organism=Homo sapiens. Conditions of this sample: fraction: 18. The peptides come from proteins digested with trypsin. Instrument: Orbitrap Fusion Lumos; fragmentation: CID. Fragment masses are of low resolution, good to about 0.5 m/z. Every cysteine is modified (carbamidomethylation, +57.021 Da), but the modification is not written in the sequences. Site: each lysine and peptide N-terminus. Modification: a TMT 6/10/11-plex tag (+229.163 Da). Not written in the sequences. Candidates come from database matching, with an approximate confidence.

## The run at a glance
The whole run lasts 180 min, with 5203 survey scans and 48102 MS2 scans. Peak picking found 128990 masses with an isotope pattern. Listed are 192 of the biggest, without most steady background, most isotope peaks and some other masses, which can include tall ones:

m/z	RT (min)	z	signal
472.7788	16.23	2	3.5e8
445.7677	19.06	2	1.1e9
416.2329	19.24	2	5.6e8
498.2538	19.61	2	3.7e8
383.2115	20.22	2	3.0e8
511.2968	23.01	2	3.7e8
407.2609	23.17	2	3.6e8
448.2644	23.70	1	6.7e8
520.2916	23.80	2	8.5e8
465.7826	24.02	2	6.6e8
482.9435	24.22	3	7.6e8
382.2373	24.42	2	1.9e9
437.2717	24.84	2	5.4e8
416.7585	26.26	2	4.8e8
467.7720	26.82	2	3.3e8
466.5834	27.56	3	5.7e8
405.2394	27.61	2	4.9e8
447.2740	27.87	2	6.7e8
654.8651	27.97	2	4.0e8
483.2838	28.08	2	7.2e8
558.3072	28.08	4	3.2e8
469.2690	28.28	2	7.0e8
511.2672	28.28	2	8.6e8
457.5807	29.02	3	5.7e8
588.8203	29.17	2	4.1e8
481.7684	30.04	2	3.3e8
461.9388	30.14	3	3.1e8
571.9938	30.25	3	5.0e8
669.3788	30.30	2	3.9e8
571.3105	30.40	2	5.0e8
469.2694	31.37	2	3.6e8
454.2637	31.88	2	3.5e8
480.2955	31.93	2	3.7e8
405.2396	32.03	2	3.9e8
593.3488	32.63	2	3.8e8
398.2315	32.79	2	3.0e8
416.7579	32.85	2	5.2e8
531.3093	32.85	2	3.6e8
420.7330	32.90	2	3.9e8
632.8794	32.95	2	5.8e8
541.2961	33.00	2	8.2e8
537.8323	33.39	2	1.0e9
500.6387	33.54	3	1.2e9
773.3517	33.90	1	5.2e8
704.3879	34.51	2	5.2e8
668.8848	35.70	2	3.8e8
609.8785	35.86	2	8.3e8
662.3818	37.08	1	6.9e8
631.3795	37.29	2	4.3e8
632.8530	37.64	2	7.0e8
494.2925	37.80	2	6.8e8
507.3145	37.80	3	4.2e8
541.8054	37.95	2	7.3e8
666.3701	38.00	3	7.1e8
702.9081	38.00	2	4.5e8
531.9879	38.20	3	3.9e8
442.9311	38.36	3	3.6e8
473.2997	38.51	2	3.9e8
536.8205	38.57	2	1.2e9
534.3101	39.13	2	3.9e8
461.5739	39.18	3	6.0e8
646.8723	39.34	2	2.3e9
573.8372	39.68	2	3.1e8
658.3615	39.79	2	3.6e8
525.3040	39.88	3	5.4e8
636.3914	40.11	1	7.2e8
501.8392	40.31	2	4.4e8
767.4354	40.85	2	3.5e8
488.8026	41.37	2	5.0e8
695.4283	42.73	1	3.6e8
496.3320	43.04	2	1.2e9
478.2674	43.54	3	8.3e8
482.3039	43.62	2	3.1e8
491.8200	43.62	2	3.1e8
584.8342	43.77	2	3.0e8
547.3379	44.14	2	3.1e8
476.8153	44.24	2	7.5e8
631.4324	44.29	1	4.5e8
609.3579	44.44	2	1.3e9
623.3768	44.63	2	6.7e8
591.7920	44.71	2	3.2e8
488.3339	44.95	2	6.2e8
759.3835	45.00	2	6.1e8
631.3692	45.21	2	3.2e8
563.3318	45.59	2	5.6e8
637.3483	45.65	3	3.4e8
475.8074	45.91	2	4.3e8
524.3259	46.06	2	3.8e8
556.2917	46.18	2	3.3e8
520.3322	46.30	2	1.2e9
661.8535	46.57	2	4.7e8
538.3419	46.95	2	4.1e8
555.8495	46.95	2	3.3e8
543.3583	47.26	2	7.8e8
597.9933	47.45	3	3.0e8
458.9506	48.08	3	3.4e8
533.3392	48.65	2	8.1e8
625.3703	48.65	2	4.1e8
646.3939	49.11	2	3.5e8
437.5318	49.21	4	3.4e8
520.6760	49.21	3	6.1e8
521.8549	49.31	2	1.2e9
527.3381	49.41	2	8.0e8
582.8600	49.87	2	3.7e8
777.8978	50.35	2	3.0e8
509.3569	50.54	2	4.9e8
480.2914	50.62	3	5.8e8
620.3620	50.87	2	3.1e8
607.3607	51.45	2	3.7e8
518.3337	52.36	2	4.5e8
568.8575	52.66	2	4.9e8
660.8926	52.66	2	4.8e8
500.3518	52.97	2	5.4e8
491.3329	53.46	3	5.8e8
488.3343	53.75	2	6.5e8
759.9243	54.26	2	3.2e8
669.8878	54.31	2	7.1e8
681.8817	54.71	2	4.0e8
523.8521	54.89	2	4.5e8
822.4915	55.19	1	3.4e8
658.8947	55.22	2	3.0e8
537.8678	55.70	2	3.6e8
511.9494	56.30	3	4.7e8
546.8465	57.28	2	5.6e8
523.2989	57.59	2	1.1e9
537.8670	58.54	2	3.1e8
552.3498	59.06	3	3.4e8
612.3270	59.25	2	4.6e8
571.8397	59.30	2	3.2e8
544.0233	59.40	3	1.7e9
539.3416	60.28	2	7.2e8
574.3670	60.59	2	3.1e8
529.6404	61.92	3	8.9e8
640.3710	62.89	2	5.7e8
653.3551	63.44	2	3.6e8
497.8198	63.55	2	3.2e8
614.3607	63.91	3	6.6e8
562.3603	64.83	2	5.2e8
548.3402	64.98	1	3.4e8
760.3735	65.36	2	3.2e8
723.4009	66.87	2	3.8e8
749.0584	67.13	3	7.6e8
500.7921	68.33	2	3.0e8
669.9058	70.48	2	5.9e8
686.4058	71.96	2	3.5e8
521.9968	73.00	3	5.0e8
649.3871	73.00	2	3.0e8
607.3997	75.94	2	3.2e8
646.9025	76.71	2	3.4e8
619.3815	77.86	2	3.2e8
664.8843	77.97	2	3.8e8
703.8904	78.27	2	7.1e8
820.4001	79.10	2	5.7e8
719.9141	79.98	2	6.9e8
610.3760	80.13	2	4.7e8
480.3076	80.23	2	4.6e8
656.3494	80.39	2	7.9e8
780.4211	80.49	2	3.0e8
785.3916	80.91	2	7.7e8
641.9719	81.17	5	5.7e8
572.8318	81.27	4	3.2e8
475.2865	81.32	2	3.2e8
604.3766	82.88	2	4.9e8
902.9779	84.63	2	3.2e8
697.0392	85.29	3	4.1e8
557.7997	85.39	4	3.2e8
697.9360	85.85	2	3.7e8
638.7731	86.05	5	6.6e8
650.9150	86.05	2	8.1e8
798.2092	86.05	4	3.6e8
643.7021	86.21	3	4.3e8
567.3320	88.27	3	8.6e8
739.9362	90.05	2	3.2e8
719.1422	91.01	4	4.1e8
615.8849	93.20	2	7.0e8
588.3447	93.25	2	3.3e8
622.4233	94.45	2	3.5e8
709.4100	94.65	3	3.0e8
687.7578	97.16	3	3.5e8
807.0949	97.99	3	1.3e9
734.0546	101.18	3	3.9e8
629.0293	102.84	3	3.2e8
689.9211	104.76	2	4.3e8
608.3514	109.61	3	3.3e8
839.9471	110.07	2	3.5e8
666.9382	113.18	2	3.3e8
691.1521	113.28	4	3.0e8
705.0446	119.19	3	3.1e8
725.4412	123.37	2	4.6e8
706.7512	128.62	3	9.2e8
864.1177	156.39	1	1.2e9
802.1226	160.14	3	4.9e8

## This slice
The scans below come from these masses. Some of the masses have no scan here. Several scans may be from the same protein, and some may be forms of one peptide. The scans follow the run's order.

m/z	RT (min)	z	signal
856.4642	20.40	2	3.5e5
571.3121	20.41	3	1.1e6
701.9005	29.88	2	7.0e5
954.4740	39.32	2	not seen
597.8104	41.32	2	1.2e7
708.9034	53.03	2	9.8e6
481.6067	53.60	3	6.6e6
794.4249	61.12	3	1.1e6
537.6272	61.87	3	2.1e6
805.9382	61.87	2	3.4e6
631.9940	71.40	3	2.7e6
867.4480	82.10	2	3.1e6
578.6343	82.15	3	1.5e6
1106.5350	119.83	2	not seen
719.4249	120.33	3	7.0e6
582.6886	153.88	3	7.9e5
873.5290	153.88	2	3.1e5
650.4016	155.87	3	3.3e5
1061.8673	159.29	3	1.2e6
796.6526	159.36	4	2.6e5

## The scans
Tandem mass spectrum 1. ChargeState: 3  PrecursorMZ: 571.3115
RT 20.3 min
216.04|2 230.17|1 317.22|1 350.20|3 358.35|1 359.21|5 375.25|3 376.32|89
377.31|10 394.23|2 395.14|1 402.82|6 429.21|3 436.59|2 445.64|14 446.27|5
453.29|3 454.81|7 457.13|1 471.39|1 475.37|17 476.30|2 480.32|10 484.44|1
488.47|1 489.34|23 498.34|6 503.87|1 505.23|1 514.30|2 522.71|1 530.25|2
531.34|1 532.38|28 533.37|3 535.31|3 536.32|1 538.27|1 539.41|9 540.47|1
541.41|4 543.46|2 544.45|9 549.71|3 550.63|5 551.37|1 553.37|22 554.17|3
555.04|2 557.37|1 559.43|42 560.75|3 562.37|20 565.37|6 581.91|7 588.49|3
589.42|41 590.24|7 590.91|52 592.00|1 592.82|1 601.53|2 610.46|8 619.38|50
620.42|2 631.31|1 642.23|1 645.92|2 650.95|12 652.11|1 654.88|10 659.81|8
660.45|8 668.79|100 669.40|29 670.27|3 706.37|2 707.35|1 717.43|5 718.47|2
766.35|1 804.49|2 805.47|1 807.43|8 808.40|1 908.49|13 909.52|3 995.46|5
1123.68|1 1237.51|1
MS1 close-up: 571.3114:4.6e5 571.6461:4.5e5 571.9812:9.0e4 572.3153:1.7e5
Peptide: QSSSSTTSQGGVK
Match confidence: 99%
Protein: Negative elongation factor E (NELFE, P18615)
Marked peaks: 376.32 is y1+, 475.37 is y2+, 532.38 is y3+, 589.42 is y4+, 717.43 is y5+, 804.49 is y6+, 402.82 is y6++, 453.29 is y7++, 706.37 is b5+, 807.43 is b6+, 908.49 is b7+, 454.81 is b7++, 995.46 is b8+, 498.34 is b8++, 562.37 is b9++, 668.79 is b12++, 445.64 is b7-H2O++, 489.34 is b8-H2O++, 553.37 is b9-H2O++, 610.46 is b11-H2O++, 659.81 is b12-H2O++, 590.91 is y10++ or b10++, 619.38 is b4+ or b11++, 565.37 is precursor-H2O+++, 377.31 is y1+ isotope, 476.30 is y2+ isotope, 533.37 is y3+ isotope, 590.24 is y4+ isotope, 707.35 is b5+ isotope, 718.47 is y5+ isotope, 805.47 is y6+ isotope, 808.40 is b6+ isotope, 909.52 is b7+ isotope

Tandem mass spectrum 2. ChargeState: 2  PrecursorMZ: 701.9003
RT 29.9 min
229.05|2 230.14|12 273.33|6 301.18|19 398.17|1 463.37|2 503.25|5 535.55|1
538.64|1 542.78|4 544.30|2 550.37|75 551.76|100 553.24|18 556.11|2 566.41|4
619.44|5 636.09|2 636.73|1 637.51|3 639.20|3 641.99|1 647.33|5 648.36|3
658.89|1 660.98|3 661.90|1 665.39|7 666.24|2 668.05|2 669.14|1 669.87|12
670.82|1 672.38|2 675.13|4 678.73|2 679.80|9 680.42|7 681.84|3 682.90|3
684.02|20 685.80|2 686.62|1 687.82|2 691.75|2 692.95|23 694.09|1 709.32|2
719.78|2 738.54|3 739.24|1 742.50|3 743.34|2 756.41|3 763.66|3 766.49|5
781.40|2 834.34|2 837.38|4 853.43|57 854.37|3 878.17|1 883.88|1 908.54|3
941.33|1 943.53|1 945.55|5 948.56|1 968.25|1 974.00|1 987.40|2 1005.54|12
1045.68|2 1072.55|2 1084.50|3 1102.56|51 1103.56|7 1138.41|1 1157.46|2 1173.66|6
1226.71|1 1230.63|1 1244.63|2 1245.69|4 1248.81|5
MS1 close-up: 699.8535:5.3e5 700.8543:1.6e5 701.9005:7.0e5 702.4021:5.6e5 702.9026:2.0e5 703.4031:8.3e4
Peptide: APPAATN(+0.98)SSK
Match confidence: 99%
Protein: Nucleolar transcription factor 1 (UBTF, P17480)
Marked peaks: 463.37 is y2+, 550.37 is y3+, 665.39 is y4+, 766.49 is y5+, 837.38 is y6+, 908.54 is y7+, 1005.54 is y8+, 503.25 is y8++, 1102.56 is y9+, 551.76 is y9++, 301.18 is b1+, 566.41 is b4+, 637.51 is b5+, 738.54 is b6+, 853.43 is b7+, 647.33 is y4-H2O+, 1084.50 is y9-H2O+, 619.44 is b5-H2O+, 273.33 is a1+, 692.95 is precursor-H2O++, 666.24 is y4+ isotope, 854.37 is b7+ isotope, 1103.56 is y9+ isotope

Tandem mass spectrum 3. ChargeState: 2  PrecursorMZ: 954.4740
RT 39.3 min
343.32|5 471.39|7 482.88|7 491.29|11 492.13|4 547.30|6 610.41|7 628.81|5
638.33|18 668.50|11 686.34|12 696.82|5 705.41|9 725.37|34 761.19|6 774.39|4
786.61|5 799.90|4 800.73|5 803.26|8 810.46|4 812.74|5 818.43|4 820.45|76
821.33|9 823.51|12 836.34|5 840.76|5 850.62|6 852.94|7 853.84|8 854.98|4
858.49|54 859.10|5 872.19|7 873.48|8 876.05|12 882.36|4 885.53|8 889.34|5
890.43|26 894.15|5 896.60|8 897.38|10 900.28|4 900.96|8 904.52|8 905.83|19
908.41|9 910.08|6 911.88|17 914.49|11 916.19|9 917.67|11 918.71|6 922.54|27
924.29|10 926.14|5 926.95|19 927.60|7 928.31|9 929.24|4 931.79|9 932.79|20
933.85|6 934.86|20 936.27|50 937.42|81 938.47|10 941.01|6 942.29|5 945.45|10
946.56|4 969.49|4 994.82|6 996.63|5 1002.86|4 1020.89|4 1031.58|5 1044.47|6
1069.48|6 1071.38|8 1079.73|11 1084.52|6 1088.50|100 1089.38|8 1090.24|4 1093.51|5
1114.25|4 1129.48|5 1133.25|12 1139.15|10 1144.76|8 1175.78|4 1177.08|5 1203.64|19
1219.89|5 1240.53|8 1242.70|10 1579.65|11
Peptide: VYNVDGPSNNATGQSR
Match confidence: 90%
Protein: Vang-like protein 1 (VANGL1, Q8TAA9)
Marked peaks: 1031.58 is y10+, 1088.50 is y11+, 1203.64 is y12+, 1579.65 is y15+, 705.41 is b4+, 820.45 is b5+, 1175.78 is b9+, 1044.47 is b8-NH3+, 945.45 is precursor-H2O++, 821.33 is b5+ isotope, 1089.38 is y11+ isotope

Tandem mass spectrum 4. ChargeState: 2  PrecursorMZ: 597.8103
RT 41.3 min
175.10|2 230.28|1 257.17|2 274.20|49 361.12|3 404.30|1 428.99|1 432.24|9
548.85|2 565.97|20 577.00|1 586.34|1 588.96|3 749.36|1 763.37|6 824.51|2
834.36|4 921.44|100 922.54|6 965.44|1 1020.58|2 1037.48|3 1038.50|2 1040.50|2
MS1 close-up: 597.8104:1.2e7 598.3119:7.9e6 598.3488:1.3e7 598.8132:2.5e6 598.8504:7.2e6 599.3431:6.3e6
Peptide: MAPGYGDVR
Match confidence: 99%
Protein: Trafficking protein particle complex subunit 13 (TRAPPC13, A5PLN9)
Marked peaks: 175.10 is y1+, 274.20 is y2+, 763.37 is y7+, 834.36 is y8+, 361.12 is b1+, 432.24 is b2+, 586.34 is b4+, 749.36 is b5+, 921.44 is b7+, 1020.58 is b8+, 257.17 is y2-NH3+, 588.96 is precursor-H2O++, 922.54 is b7+ isotope

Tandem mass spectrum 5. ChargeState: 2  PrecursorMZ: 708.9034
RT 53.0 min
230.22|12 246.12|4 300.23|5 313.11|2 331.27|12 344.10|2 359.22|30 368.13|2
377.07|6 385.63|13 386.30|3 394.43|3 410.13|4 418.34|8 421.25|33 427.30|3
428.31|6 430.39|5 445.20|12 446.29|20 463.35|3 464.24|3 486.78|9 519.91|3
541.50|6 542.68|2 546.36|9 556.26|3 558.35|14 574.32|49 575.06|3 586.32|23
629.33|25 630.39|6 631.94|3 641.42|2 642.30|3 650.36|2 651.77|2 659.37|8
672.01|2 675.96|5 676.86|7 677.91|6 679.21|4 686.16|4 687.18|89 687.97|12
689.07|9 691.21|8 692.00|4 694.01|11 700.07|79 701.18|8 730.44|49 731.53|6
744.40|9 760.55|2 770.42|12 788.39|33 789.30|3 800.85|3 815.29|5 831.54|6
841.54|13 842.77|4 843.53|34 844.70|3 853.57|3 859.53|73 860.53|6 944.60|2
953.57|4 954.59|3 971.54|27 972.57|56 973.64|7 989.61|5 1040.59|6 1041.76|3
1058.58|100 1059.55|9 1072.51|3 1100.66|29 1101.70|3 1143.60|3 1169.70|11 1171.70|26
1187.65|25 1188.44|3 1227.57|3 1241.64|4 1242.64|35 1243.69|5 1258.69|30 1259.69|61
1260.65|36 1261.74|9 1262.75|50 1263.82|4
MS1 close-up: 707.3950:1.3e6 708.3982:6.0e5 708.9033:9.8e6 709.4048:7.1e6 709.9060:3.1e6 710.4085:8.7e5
Peptide: ESQLTALQAAR
Match confidence: 99%
Protein: Citron Rho-interacting kinase (CIT, O14578)
Marked peaks: 246.12 is y2+, 445.20 is y4+, 558.35 is y5+, 629.33 is y6+, 730.44 is y7+, 843.53 is y8+, 971.54 is y9+, 486.78 is y9++, 1058.58 is y10+, 359.22 is b1+, 446.29 is b2+, 574.32 is b3+, 788.39 is b5+, 859.53 is b6+, 972.57 is b7+, 1100.66 is b8+, 1171.70 is b9+, 1242.64 is b10+, 300.23 is y3-NH3+, 427.30 is y4-H2O+, 953.57 is y9-H2O+, 1040.59 is y10-H2O+, 556.26 is b3-H2O+, 770.42 is b5-H2O+, 841.54 is b6-H2O+, 331.27 is a1+, 418.34 is a2+, 546.36 is a3+, 659.37 is a4+, 831.54 is a6+, 944.60 is a7+, 700.07 is precursor-H2O++, 630.39 is y6+ isotope, 731.53 is y7+ isotope, 789.30 is b5+ isotope, 844.70 is y8+ isotope, 860.53 is b6+ isotope, 973.64 is b7+ isotope, 1041.76 is y10-H2O+ isotope, 1059.55 is y10+ isotope, 1101.70 is b8+ isotope, 1243.69 is b10+ isotope

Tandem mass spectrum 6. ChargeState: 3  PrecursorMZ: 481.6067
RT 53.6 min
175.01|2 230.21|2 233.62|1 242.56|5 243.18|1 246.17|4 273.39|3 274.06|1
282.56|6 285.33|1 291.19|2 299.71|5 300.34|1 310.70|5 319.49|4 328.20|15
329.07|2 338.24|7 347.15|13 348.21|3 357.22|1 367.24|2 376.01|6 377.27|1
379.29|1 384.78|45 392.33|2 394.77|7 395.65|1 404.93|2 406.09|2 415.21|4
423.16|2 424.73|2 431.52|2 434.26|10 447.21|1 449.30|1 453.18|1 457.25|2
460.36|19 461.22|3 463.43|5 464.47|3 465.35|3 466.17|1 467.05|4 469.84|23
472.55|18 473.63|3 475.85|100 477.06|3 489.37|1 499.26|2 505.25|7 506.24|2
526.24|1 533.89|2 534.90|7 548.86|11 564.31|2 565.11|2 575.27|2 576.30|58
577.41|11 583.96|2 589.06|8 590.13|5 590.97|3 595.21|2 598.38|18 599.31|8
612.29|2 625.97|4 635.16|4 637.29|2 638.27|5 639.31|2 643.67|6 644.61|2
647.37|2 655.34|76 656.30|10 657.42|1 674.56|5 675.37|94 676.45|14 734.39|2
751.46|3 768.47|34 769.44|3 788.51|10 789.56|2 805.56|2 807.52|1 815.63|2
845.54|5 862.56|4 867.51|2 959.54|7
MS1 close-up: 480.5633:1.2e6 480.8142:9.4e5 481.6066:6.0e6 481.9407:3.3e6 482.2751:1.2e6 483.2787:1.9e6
Peptide: FGAAVLGNHTAR
Match confidence: 99%
Protein: FK506-binding protein 15 (FKBP15, Q5T1M5)
Marked peaks: 246.17 is y2+, 347.15 is y3+, 598.38 is y5+, 655.34 is y6+, 328.20 is y6++, 768.47 is y7+, 384.78 is y7++, 469.84 is y9++, 576.30 is b4+, 675.37 is b5+, 788.51 is b6+, 394.77 is b6++, 845.54 is b7+, 959.54 is b8+, 548.86 is b9++, 434.26 is b2+ or y8++, 475.85 is precursor-H2O+++, 577.41 is b4+ isotope, 656.30 is y6+ isotope, 676.45 is b5+ isotope, 769.44 is y7+ isotope, 789.56 is b6+ isotope

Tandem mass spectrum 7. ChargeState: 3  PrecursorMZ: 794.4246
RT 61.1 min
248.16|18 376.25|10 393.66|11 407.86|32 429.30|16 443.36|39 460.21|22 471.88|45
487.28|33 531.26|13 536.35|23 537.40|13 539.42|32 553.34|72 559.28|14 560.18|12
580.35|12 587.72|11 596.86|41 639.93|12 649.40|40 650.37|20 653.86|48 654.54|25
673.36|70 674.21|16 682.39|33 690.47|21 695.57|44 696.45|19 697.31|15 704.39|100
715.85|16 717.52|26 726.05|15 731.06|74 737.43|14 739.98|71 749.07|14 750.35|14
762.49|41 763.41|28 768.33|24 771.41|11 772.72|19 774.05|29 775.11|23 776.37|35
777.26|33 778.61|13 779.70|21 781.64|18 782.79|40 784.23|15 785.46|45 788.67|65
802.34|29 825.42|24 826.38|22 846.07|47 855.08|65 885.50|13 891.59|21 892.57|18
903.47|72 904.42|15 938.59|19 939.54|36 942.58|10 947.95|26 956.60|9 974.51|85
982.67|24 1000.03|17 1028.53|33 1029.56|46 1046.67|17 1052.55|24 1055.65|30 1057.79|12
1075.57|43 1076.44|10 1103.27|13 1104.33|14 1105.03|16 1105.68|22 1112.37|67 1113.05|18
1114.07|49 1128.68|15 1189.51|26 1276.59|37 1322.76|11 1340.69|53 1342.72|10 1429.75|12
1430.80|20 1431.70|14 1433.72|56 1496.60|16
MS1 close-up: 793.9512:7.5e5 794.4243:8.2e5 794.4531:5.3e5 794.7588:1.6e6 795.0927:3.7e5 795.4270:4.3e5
Peptide: KLNAGYSNTATEWSQPR
Match confidence: 99%
Protein: WD repeat and HMG-box DNA-binding protein 1 (WDHD1, O75717)
Marked peaks: 487.28 is y4+, 673.36 is y5+, 802.34 is y6+, 903.47 is y7+, 974.51 is y8+, 1075.57 is y9+, 1189.51 is y10+, 1276.59 is y11+, 1496.60 is y13+, 749.07 is y13++, 407.86 is b3++, 443.36 is b4++, 942.58 is b5+, 471.88 is b5++, 1105.68 is b6+, 553.34 is b6++, 596.86 is b7++, 653.86 is b8++, 704.39 is b9++, 739.98 is b10++, 855.08 is b12++, 947.95 is b13++, 1055.65 is b15++, 1104.33 is b16++, 781.64 is b11-H2O++, 982.67 is b14-H2O++, 1046.67 is b15-H2O++, 885.50 is b4+ or y7-H2O+, 788.67 is precursor-H2O+++, 674.21 is y5+ isotope, 904.42 is y7+ isotope, 1076.44 is y9+ isotope

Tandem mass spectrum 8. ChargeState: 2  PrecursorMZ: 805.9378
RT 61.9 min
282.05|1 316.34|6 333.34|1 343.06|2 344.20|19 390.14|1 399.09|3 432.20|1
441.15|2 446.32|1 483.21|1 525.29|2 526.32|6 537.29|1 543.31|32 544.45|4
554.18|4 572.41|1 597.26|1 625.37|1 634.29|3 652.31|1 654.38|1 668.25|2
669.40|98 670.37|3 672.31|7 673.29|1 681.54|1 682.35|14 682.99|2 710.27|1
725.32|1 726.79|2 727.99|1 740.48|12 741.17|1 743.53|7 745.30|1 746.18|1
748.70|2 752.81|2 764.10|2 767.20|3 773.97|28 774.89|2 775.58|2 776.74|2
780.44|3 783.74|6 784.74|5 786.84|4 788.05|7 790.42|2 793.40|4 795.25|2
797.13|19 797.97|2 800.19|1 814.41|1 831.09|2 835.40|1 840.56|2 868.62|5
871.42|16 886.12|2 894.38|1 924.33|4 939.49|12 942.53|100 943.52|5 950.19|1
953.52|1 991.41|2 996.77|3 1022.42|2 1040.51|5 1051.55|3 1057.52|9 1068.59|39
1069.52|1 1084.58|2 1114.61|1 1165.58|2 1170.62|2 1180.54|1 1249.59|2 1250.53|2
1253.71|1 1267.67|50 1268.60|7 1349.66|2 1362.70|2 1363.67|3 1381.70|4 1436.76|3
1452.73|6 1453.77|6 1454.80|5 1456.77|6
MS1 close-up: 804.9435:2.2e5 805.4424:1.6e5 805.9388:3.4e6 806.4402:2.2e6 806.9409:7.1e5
Peptide: NPLDAGAAEPIASR
Match confidence: 99%
Protein: Citron Rho-interacting kinase (CIT, O14578)
Marked peaks: 543.31 is y5+, 672.31 is y6+, 743.53 is y7+, 871.42 is y9+, 942.53 is y10+, 1057.52 is y11+, 1267.67 is y13+, 634.29 is y13++, 344.20 is b1+, 441.15 is b2+, 669.40 is b4+, 740.48 is b5+, 939.49 is b8+, 1068.59 is b9+, 1349.66 is b12+, 1436.76 is b13+, 1249.59 is y13-H2O+, 780.44 is b6-NH3+, 1051.55 is b9-NH3+, 797.13 is precursor-H2O++, 544.45 is y5+ isotope, 670.37 is b4+ isotope, 673.29 is y6+ isotope, 943.52 is y10+ isotope, 1069.52 is b9+ isotope, 1268.60 is y13+ isotope

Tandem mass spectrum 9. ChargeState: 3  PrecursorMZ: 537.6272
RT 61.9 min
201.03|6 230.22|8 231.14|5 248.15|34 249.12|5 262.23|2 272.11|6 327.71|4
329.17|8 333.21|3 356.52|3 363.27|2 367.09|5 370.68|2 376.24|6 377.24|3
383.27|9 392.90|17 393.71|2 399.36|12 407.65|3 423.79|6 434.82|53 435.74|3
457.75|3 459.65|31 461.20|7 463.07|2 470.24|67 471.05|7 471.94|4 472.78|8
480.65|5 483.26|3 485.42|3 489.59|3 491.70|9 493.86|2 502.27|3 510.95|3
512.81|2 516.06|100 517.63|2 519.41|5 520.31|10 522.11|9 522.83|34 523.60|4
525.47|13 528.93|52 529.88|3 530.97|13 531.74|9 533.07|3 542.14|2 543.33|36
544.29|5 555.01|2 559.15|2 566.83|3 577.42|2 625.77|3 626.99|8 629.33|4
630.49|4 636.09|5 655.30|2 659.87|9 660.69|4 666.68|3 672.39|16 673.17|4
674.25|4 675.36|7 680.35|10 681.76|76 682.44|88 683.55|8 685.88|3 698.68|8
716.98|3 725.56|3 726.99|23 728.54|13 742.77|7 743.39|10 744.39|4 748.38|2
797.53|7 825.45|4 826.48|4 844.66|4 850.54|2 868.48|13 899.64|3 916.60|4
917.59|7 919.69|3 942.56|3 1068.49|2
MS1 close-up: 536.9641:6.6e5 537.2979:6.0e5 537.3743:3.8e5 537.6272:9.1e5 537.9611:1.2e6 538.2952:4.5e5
Same neutral mass as scan 8, in a different charge state and at about the same time. The peaks in common include that scan's b9+, y5+, y6+, y7+ and y10+.
Peptide: NPLDAGAAEPIASR
Match confidence: 99%
Protein: Citron Rho-interacting kinase (CIT, O14578)
Marked peaks: 262.23 is y2+, 333.21 is y3+, 543.33 is y5+, 672.39 is y6+, 743.39 is y7+, 942.56 is y10+, 528.93 is y11++, 797.53 is b6+, 868.48 is b7+, 434.82 is b7++, 470.24 is b8++, 1068.49 is b9+, 520.31 is y11-H2O++, 544.29 is y5+ isotope, 744.39 is y7+ isotope

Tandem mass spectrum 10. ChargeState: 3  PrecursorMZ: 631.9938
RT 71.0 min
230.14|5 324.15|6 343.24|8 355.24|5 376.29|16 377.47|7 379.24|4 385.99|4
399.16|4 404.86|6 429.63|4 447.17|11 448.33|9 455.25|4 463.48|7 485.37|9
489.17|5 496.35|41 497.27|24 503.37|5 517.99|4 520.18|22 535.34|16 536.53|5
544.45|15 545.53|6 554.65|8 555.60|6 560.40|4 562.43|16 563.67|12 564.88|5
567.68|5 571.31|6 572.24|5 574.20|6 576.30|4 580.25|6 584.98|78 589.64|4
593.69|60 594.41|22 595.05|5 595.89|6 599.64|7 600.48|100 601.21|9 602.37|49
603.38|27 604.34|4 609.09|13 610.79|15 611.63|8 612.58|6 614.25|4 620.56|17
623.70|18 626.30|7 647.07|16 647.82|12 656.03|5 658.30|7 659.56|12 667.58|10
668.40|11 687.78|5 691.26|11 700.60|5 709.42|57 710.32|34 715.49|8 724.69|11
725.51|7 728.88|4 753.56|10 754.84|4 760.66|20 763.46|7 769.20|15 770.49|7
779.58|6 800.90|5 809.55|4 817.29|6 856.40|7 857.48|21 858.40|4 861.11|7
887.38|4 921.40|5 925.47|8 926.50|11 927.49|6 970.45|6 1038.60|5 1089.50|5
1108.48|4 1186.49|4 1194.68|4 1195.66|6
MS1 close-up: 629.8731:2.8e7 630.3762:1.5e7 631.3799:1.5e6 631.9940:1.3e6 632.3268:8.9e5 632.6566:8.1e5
Peptide: DGSLPPELSCIPSHR
Match confidence: 90%
Protein: FK506-binding protein 15 (FKBP15, Q5T1M5)
Marked peaks: 399.16 is y3+, 496.35 is y4+, 609.09 is y5+, 769.20 is y6+, 856.40 is y7+, 485.37 is y8++, 1195.66 is y10+, 647.07 is y11++, 489.17 is b3+, 602.37 is b4+, 925.47 is b7+, 1038.60 is b8+, 520.18 is b8++

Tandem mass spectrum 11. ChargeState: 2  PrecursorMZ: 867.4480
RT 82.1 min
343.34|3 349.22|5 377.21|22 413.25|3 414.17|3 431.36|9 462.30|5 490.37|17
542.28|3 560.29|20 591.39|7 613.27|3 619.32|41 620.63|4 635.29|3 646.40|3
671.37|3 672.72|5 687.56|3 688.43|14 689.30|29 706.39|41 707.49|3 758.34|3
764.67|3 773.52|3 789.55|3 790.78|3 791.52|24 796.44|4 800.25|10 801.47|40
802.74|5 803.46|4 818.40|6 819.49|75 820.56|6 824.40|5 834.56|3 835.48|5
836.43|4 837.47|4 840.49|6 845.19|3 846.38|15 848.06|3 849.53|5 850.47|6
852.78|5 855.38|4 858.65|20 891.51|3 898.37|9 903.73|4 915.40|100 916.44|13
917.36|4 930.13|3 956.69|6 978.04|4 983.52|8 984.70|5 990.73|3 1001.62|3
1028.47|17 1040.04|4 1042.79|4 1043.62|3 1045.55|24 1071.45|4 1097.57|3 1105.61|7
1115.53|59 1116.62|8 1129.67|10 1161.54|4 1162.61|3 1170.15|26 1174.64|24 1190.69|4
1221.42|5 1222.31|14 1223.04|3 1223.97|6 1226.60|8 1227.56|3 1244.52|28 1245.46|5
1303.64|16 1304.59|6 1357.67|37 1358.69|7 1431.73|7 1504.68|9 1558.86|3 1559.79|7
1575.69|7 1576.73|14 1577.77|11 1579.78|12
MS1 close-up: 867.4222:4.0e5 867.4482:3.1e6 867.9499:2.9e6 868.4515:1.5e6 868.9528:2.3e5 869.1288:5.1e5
Peptide: FLESLPEEEQQR
Match confidence: 99%
Protein: Nucleolar transcription factor 1 (UBTF, P17480)
Marked peaks: 431.36 is y3+, 560.29 is y4+, 689.30 is y5+, 818.40 is y6+, 915.40 is y7+, 1028.47 is y8+, 1115.53 is y9+, 1244.52 is y10+, 1357.67 is y11+, 377.21 is b1+, 490.37 is b2+, 619.32 is b3+, 706.39 is b4+, 819.49 is b5+, 1045.55 is b7+, 1174.64 is b8+, 1303.64 is b9+, 1431.73 is b10+, 1559.79 is b11+, 413.25 is y3-H2O+, 414.17 is y3-NH3+, 542.28 is y4-H2O+, 671.37 is y5-H2O+, 800.25 is y6-H2O+, 898.37 is y7-NH3+, 1097.57 is y9-H2O+, 1226.60 is y10-H2O+, 688.43 is b4-H2O+, 801.47 is b5-H2O+, 349.22 is a1+, 462.30 is a2+, 591.39 is a3+, 791.52 is a5+, 858.65 is precursor-H2O++, 707.49 is b4+ isotope, 820.56 is b5+ isotope, 1116.62 is y9+ isotope, 1245.46 is y10+ isotope, 1304.59 is b9+ isotope, 1358.69 is y11+ isotope

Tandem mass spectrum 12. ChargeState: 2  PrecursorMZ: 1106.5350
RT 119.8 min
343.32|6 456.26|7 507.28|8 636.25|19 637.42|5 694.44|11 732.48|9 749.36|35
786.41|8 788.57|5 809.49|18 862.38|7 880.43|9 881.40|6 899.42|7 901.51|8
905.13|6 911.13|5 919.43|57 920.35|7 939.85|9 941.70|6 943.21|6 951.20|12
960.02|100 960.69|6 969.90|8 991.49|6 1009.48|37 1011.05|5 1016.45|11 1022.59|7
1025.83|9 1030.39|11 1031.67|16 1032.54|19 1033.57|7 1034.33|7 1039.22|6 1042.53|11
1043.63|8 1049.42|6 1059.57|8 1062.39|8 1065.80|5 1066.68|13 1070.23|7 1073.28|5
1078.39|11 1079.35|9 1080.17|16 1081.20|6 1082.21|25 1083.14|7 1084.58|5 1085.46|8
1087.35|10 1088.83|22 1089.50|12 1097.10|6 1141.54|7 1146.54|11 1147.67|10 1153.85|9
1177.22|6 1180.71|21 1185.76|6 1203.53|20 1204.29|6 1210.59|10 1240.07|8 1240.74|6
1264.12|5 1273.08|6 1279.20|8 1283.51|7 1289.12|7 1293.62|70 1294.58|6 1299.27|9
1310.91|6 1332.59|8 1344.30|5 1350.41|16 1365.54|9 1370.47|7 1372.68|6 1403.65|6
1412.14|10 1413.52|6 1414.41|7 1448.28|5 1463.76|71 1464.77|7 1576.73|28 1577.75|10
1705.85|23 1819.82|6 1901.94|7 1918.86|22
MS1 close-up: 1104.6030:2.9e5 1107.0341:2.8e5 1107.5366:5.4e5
Peptide: ISYTDAEGNLGLLENVCD
Match confidence: 99%
Protein: WD repeat and HMG-box DNA-binding protein 1 (WDHD1, O75717)
Marked peaks: 507.28 is y4+, 636.25 is y5+, 749.36 is y6+, 919.43 is y8+, 1032.54 is y9+, 1146.54 is y10+, 1203.53 is y11+, 1403.65 is y13+, 343.32 is b1+, 694.44 is b4+, 809.49 is b5+, 880.43 is b6+, 1009.48 is b7+, 1066.68 is b8+, 1180.71 is b9+, 1293.62 is b10+, 1463.76 is b12+, 1576.73 is b13+, 1705.85 is b14+, 1819.82 is b15+, 1918.86 is b16+, 901.51 is y8-H2O+, 991.49 is b7-H2O+, 1901.94 is b16-NH3+, 637.42 is y5+ isotope, 881.40 is b6+ isotope, 920.35 is y8+ isotope, 1033.57 is y9+ isotope, 1294.58 is b10+ isotope, 1464.77 is b12+ isotope, 1577.75 is b13+ isotope

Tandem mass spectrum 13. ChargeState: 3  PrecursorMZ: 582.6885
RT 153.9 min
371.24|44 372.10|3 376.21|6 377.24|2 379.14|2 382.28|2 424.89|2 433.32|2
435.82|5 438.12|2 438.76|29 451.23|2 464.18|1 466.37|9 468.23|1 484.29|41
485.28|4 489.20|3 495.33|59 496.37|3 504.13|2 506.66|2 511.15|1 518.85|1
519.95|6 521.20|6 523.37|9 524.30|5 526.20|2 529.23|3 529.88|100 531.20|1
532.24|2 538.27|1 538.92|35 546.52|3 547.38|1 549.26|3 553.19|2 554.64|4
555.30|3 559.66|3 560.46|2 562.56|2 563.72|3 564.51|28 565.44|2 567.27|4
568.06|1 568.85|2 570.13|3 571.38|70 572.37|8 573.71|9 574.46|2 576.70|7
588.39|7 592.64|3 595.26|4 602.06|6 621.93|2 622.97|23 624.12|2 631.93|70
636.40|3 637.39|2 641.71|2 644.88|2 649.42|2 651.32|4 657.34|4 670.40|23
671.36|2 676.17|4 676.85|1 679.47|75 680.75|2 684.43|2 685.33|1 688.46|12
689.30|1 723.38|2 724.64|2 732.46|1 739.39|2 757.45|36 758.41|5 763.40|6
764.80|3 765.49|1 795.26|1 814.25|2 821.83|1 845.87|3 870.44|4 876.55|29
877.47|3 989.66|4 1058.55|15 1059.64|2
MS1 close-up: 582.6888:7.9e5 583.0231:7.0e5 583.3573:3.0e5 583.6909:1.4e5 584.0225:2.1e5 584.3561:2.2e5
Peptide: FFAPALISVSLPVR
Match confidence: 99%
Protein: Centromere protein I (CENPI, Q92674)
Marked peaks: 371.24 is y3+, 484.29 is y4+, 571.38 is y5+, 670.40 is y6+, 757.45 is y7+, 870.44 is y8+, 435.82 is y8++, 595.26 is b3+, 763.40 is b5+, 876.55 is b6+, 438.76 is b6++, 989.66 is b7+, 495.33 is b7++, 538.92 is b8++, 588.39 is b9++, 631.93 is b10++, 688.46 is b11++, 466.37 is y4-H2O+, 1058.55 is b8-H2O+, 529.88 is b8-H2O++, 622.97 is b10-H2O++, 679.47 is b11-H2O++, 372.10 is y3+ isotope, 485.28 is y4+ isotope, 572.37 is y5+ isotope, 671.36 is y6+ isotope, 758.41 is y7+ isotope, 877.47 is b6+ isotope, 1059.64 is b8-H2O+ isotope

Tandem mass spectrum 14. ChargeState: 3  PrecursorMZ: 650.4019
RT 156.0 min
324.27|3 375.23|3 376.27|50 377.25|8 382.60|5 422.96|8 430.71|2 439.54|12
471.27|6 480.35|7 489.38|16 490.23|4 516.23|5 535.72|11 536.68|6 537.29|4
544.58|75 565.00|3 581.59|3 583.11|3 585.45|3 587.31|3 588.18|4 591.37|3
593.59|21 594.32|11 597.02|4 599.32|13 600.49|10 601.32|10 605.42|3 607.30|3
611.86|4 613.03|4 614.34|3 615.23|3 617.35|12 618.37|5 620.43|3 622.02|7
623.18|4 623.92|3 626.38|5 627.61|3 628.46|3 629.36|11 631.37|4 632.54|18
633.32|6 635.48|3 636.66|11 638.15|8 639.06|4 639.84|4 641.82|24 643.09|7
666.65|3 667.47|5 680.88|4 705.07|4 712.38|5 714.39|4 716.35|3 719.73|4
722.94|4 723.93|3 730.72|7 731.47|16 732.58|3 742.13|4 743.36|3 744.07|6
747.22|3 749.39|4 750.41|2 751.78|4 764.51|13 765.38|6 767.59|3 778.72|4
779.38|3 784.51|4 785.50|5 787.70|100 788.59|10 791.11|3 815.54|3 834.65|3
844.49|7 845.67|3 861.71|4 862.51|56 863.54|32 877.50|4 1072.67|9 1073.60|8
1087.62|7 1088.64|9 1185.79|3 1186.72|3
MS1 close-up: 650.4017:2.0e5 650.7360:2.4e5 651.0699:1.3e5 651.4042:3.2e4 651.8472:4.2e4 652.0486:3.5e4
Peptide: TLAFSIPILM(+15.99)QLK
Match confidence: 99%
Protein: Probable ATP-dependent RNA helicase DDX52 (DDX52, Q9Y2R4)
Marked peaks: 376.27 is y1+, 489.38 is y2+, 617.35 is y3+, 764.51 is y4+, 877.50 is y5+, 439.54 is y5++, 1087.62 is y7+, 544.58 is y7++, 601.32 is y8++, 749.39 is b5+, 862.51 is b6+, 1072.67 is b8+, 1185.79 is b9+, 593.59 is b9++, 787.70 is b12++, 599.32 is y3-H2O+, 731.47 is b5-H2O+, 422.96 is b6-H2O++, 377.25 is y1+ isotope, 490.23 is y2+ isotope, 618.37 is y3+ isotope, 732.58 is b5-H2O+ isotope, 750.41 is b5+ isotope, 765.38 is y4+ isotope, 863.54 is b6+ isotope, 1186.72 is b9+ isotope

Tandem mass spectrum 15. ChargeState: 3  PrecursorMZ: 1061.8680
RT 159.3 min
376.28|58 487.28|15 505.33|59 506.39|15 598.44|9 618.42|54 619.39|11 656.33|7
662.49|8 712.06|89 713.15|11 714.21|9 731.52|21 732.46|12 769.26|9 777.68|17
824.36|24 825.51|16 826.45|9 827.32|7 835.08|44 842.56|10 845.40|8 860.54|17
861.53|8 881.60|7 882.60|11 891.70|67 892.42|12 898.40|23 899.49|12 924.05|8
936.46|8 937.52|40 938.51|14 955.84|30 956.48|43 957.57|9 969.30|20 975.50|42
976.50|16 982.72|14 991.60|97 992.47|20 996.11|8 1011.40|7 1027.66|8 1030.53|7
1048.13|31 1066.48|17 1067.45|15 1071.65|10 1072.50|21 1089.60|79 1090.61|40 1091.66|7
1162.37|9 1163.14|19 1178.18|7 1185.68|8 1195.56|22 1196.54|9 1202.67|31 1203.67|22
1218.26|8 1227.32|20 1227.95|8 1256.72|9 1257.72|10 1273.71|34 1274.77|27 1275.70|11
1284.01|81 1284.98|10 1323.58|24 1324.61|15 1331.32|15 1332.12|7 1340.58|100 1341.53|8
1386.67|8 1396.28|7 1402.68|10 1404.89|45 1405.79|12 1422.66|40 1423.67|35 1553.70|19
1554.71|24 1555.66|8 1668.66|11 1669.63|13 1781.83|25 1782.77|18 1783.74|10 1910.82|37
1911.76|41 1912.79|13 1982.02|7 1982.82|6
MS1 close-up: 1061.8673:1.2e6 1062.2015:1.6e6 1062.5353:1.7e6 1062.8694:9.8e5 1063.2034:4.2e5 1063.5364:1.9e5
Peptide: TTCTMLEEQVMDLEALNDELLEK
Match confidence: 99%
Protein: Citron Rho-interacting kinase (CIT, O14578)
Marked peaks: 376.28 is y1+, 505.33 is y2+, 618.42 is y3+, 731.52 is y4+, 860.54 is y5+, 975.50 is y6+, 1089.60 is y7+, 1202.67 is y8+, 1273.71 is y9+, 1402.68 is y10+, 881.60 is y13++, 824.36 is b5+, 937.52 is b6+, 1066.48 is b7+, 1195.56 is b8+, 598.44 is b8++, 1323.58 is b9+, 662.49 is b9++, 1422.66 is b10+, 712.06 is b10++, 1553.70 is b11+, 777.68 is b11++, 1668.66 is b12+, 835.08 is b12++, 1781.83 is b13+, 891.70 is b13++, 1910.82 is b14+, 955.84 is b14++, 1982.02 is b15+, 991.60 is b15++, 1048.13 is b16++, 1227.32 is b19++, 1284.01 is b20++, 1340.58 is b21++, 1404.89 is b22++, 487.28 is y2-H2O+, 842.56 is y5-H2O+, 1071.65 is y7-H2O+, 1072.50 is y7-NH3+, 1185.68 is y8-NH3+, 1256.72 is y9-NH3+, 882.60 is b13-H2O++, 1218.26 is b19-H2O++, 1331.32 is b21-H2O++, 506.39 is y2+ isotope, 619.39 is y3+ isotope, 732.46 is y4+ isotope, 825.51 is b5+ isotope, 861.53 is y5+ isotope, 938.51 is b6+ isotope, 976.50 is y6+ isotope, 1090.61 is y7+ isotope, 1196.54 is b8+ isotope, 1203.67 is y8+ isotope, 1274.77 is y9+ isotope, 1324.61 is b9+ isotope, 1423.67 is b10+ isotope, 1669.63 is b12+ isotope, 1782.77 is b13+ isotope, 1911.76 is b14+ isotope

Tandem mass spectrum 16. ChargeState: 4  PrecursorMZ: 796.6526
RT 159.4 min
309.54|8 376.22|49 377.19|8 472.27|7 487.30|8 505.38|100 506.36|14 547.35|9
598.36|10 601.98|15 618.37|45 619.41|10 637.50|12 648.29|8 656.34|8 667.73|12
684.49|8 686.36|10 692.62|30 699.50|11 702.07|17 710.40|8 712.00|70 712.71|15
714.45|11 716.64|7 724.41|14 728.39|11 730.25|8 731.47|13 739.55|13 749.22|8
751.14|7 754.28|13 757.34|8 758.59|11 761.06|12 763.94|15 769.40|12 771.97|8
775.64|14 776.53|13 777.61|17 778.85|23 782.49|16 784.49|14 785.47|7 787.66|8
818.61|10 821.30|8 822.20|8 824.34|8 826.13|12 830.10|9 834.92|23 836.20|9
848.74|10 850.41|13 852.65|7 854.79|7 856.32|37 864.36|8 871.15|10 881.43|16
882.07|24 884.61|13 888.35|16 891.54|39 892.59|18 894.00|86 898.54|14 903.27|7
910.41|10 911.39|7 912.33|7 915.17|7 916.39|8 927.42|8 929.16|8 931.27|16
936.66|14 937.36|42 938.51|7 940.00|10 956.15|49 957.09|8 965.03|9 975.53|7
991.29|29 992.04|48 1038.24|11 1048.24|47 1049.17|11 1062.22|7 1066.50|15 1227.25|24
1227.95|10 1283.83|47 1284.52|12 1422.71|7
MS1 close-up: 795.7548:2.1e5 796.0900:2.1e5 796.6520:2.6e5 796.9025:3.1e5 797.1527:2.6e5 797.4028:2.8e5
The same neutral mass as scan 15, in a different charge state and at about the same time. The peaks in common include that scan's b19++, b20++, y1+, y2+, y3+, y4+, y6+ and y13++.
Peptide: TTCTMLEEQVMDLEALNDELLEK
Match confidence: 99%
Protein: Citron Rho-interacting kinase (CIT, O14578)
Marked peaks: 376.22 is y1+, 505.38 is y2+, 618.37 is y3+, 731.47 is y4+, 975.53 is y6+, 601.98 is y8++, 637.50 is y9++, 702.07 is y10++, 758.59 is y11++, 881.43 is y13++, 931.27 is y14++, 824.34 is b5+, 937.36 is b6+, 1066.50 is b7+, 1422.71 is b10+, 712.00 is b10++, 777.61 is b11++, 834.92 is b12++, 891.54 is b13++, 956.15 is b14++, 1048.24 is b16++, 1227.25 is b19++, 1283.83 is b20++, 487.30 is y2-H2O+, 714.45 is y4-NH3+, 377.19 is y1+ isotope, 506.36 is y2+ isotope, 619.41 is y3+ isotope, 938.51 is b6+ isotope

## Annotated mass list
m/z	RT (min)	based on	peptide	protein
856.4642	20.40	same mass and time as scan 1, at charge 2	QSSSSTTSQGGVK	NELFE
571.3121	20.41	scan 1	QSSSSTTSQGGVK	NELFE
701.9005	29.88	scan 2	APPAATN(+0.98)SSK	UBTF
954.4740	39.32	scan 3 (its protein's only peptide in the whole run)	VYNVDGPSNNATGQSR	VANGL1 (rests on one peptide)
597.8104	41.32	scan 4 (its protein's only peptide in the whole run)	MAPGYGDVR	TRAPPC13 (rests on one peptide)
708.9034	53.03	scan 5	ESQLTALQAAR	CIT
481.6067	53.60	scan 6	FGAAVLGNHTAR	FKBP15
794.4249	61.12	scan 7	KLNAGYSNTATEWSQPR	WDHD1
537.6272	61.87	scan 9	NPLDAGAAEPIASR	CIT
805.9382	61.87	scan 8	NPLDAGAAEPIASR	CIT
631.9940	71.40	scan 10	DGSLPPELSCIPSHR	FKBP15
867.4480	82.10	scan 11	FLESLPEEEQQR	UBTF
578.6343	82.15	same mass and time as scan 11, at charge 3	FLESLPEEEQQR	UBTF
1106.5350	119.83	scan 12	ISYTDAEGNLGLLENVCD	WDHD1
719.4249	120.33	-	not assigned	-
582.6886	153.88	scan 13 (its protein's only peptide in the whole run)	FFAPALISVSLPVR	CENPI (rests on one peptide)
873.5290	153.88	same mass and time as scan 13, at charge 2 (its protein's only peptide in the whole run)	FFAPALISVSLPVR	CENPI (rests on one peptide)
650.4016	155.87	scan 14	TLAFSIPILM(+15.99)QLK	DDX52
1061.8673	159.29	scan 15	TTCTMLEEQVMDLEALNDELLEK	CIT
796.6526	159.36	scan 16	TTCTMLEEQVMDLEALNDELLEK	CIT

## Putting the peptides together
- Scans 2 and 11: 2 peptides of Nucleolar transcription factor 1 (UBTF, P17480). These scans cover residues 361-372 and 550-559 of its 764 residues.
- Scans 5, 8, 9, 15 and 16: 3 peptides of Citron Rho-interacting kinase (CIT, O14578). These scans cover residues 10-23, 887-897 and 1017-1039 of its 2027 residues.
- Scans 6 and 10: 2 peptides of FK506-binding protein 15 (FKBP15, Q5T1M5). These scans cover residues 96-107 and 1022-1036 of its 1219 residues.
- Scans 7 and 12: 2 peptides of WD repeat and HMG-box DNA-binding protein 1 (WDHD1, O75717). These scans cover residues 288-305 and 840-856 of its 1129 residues.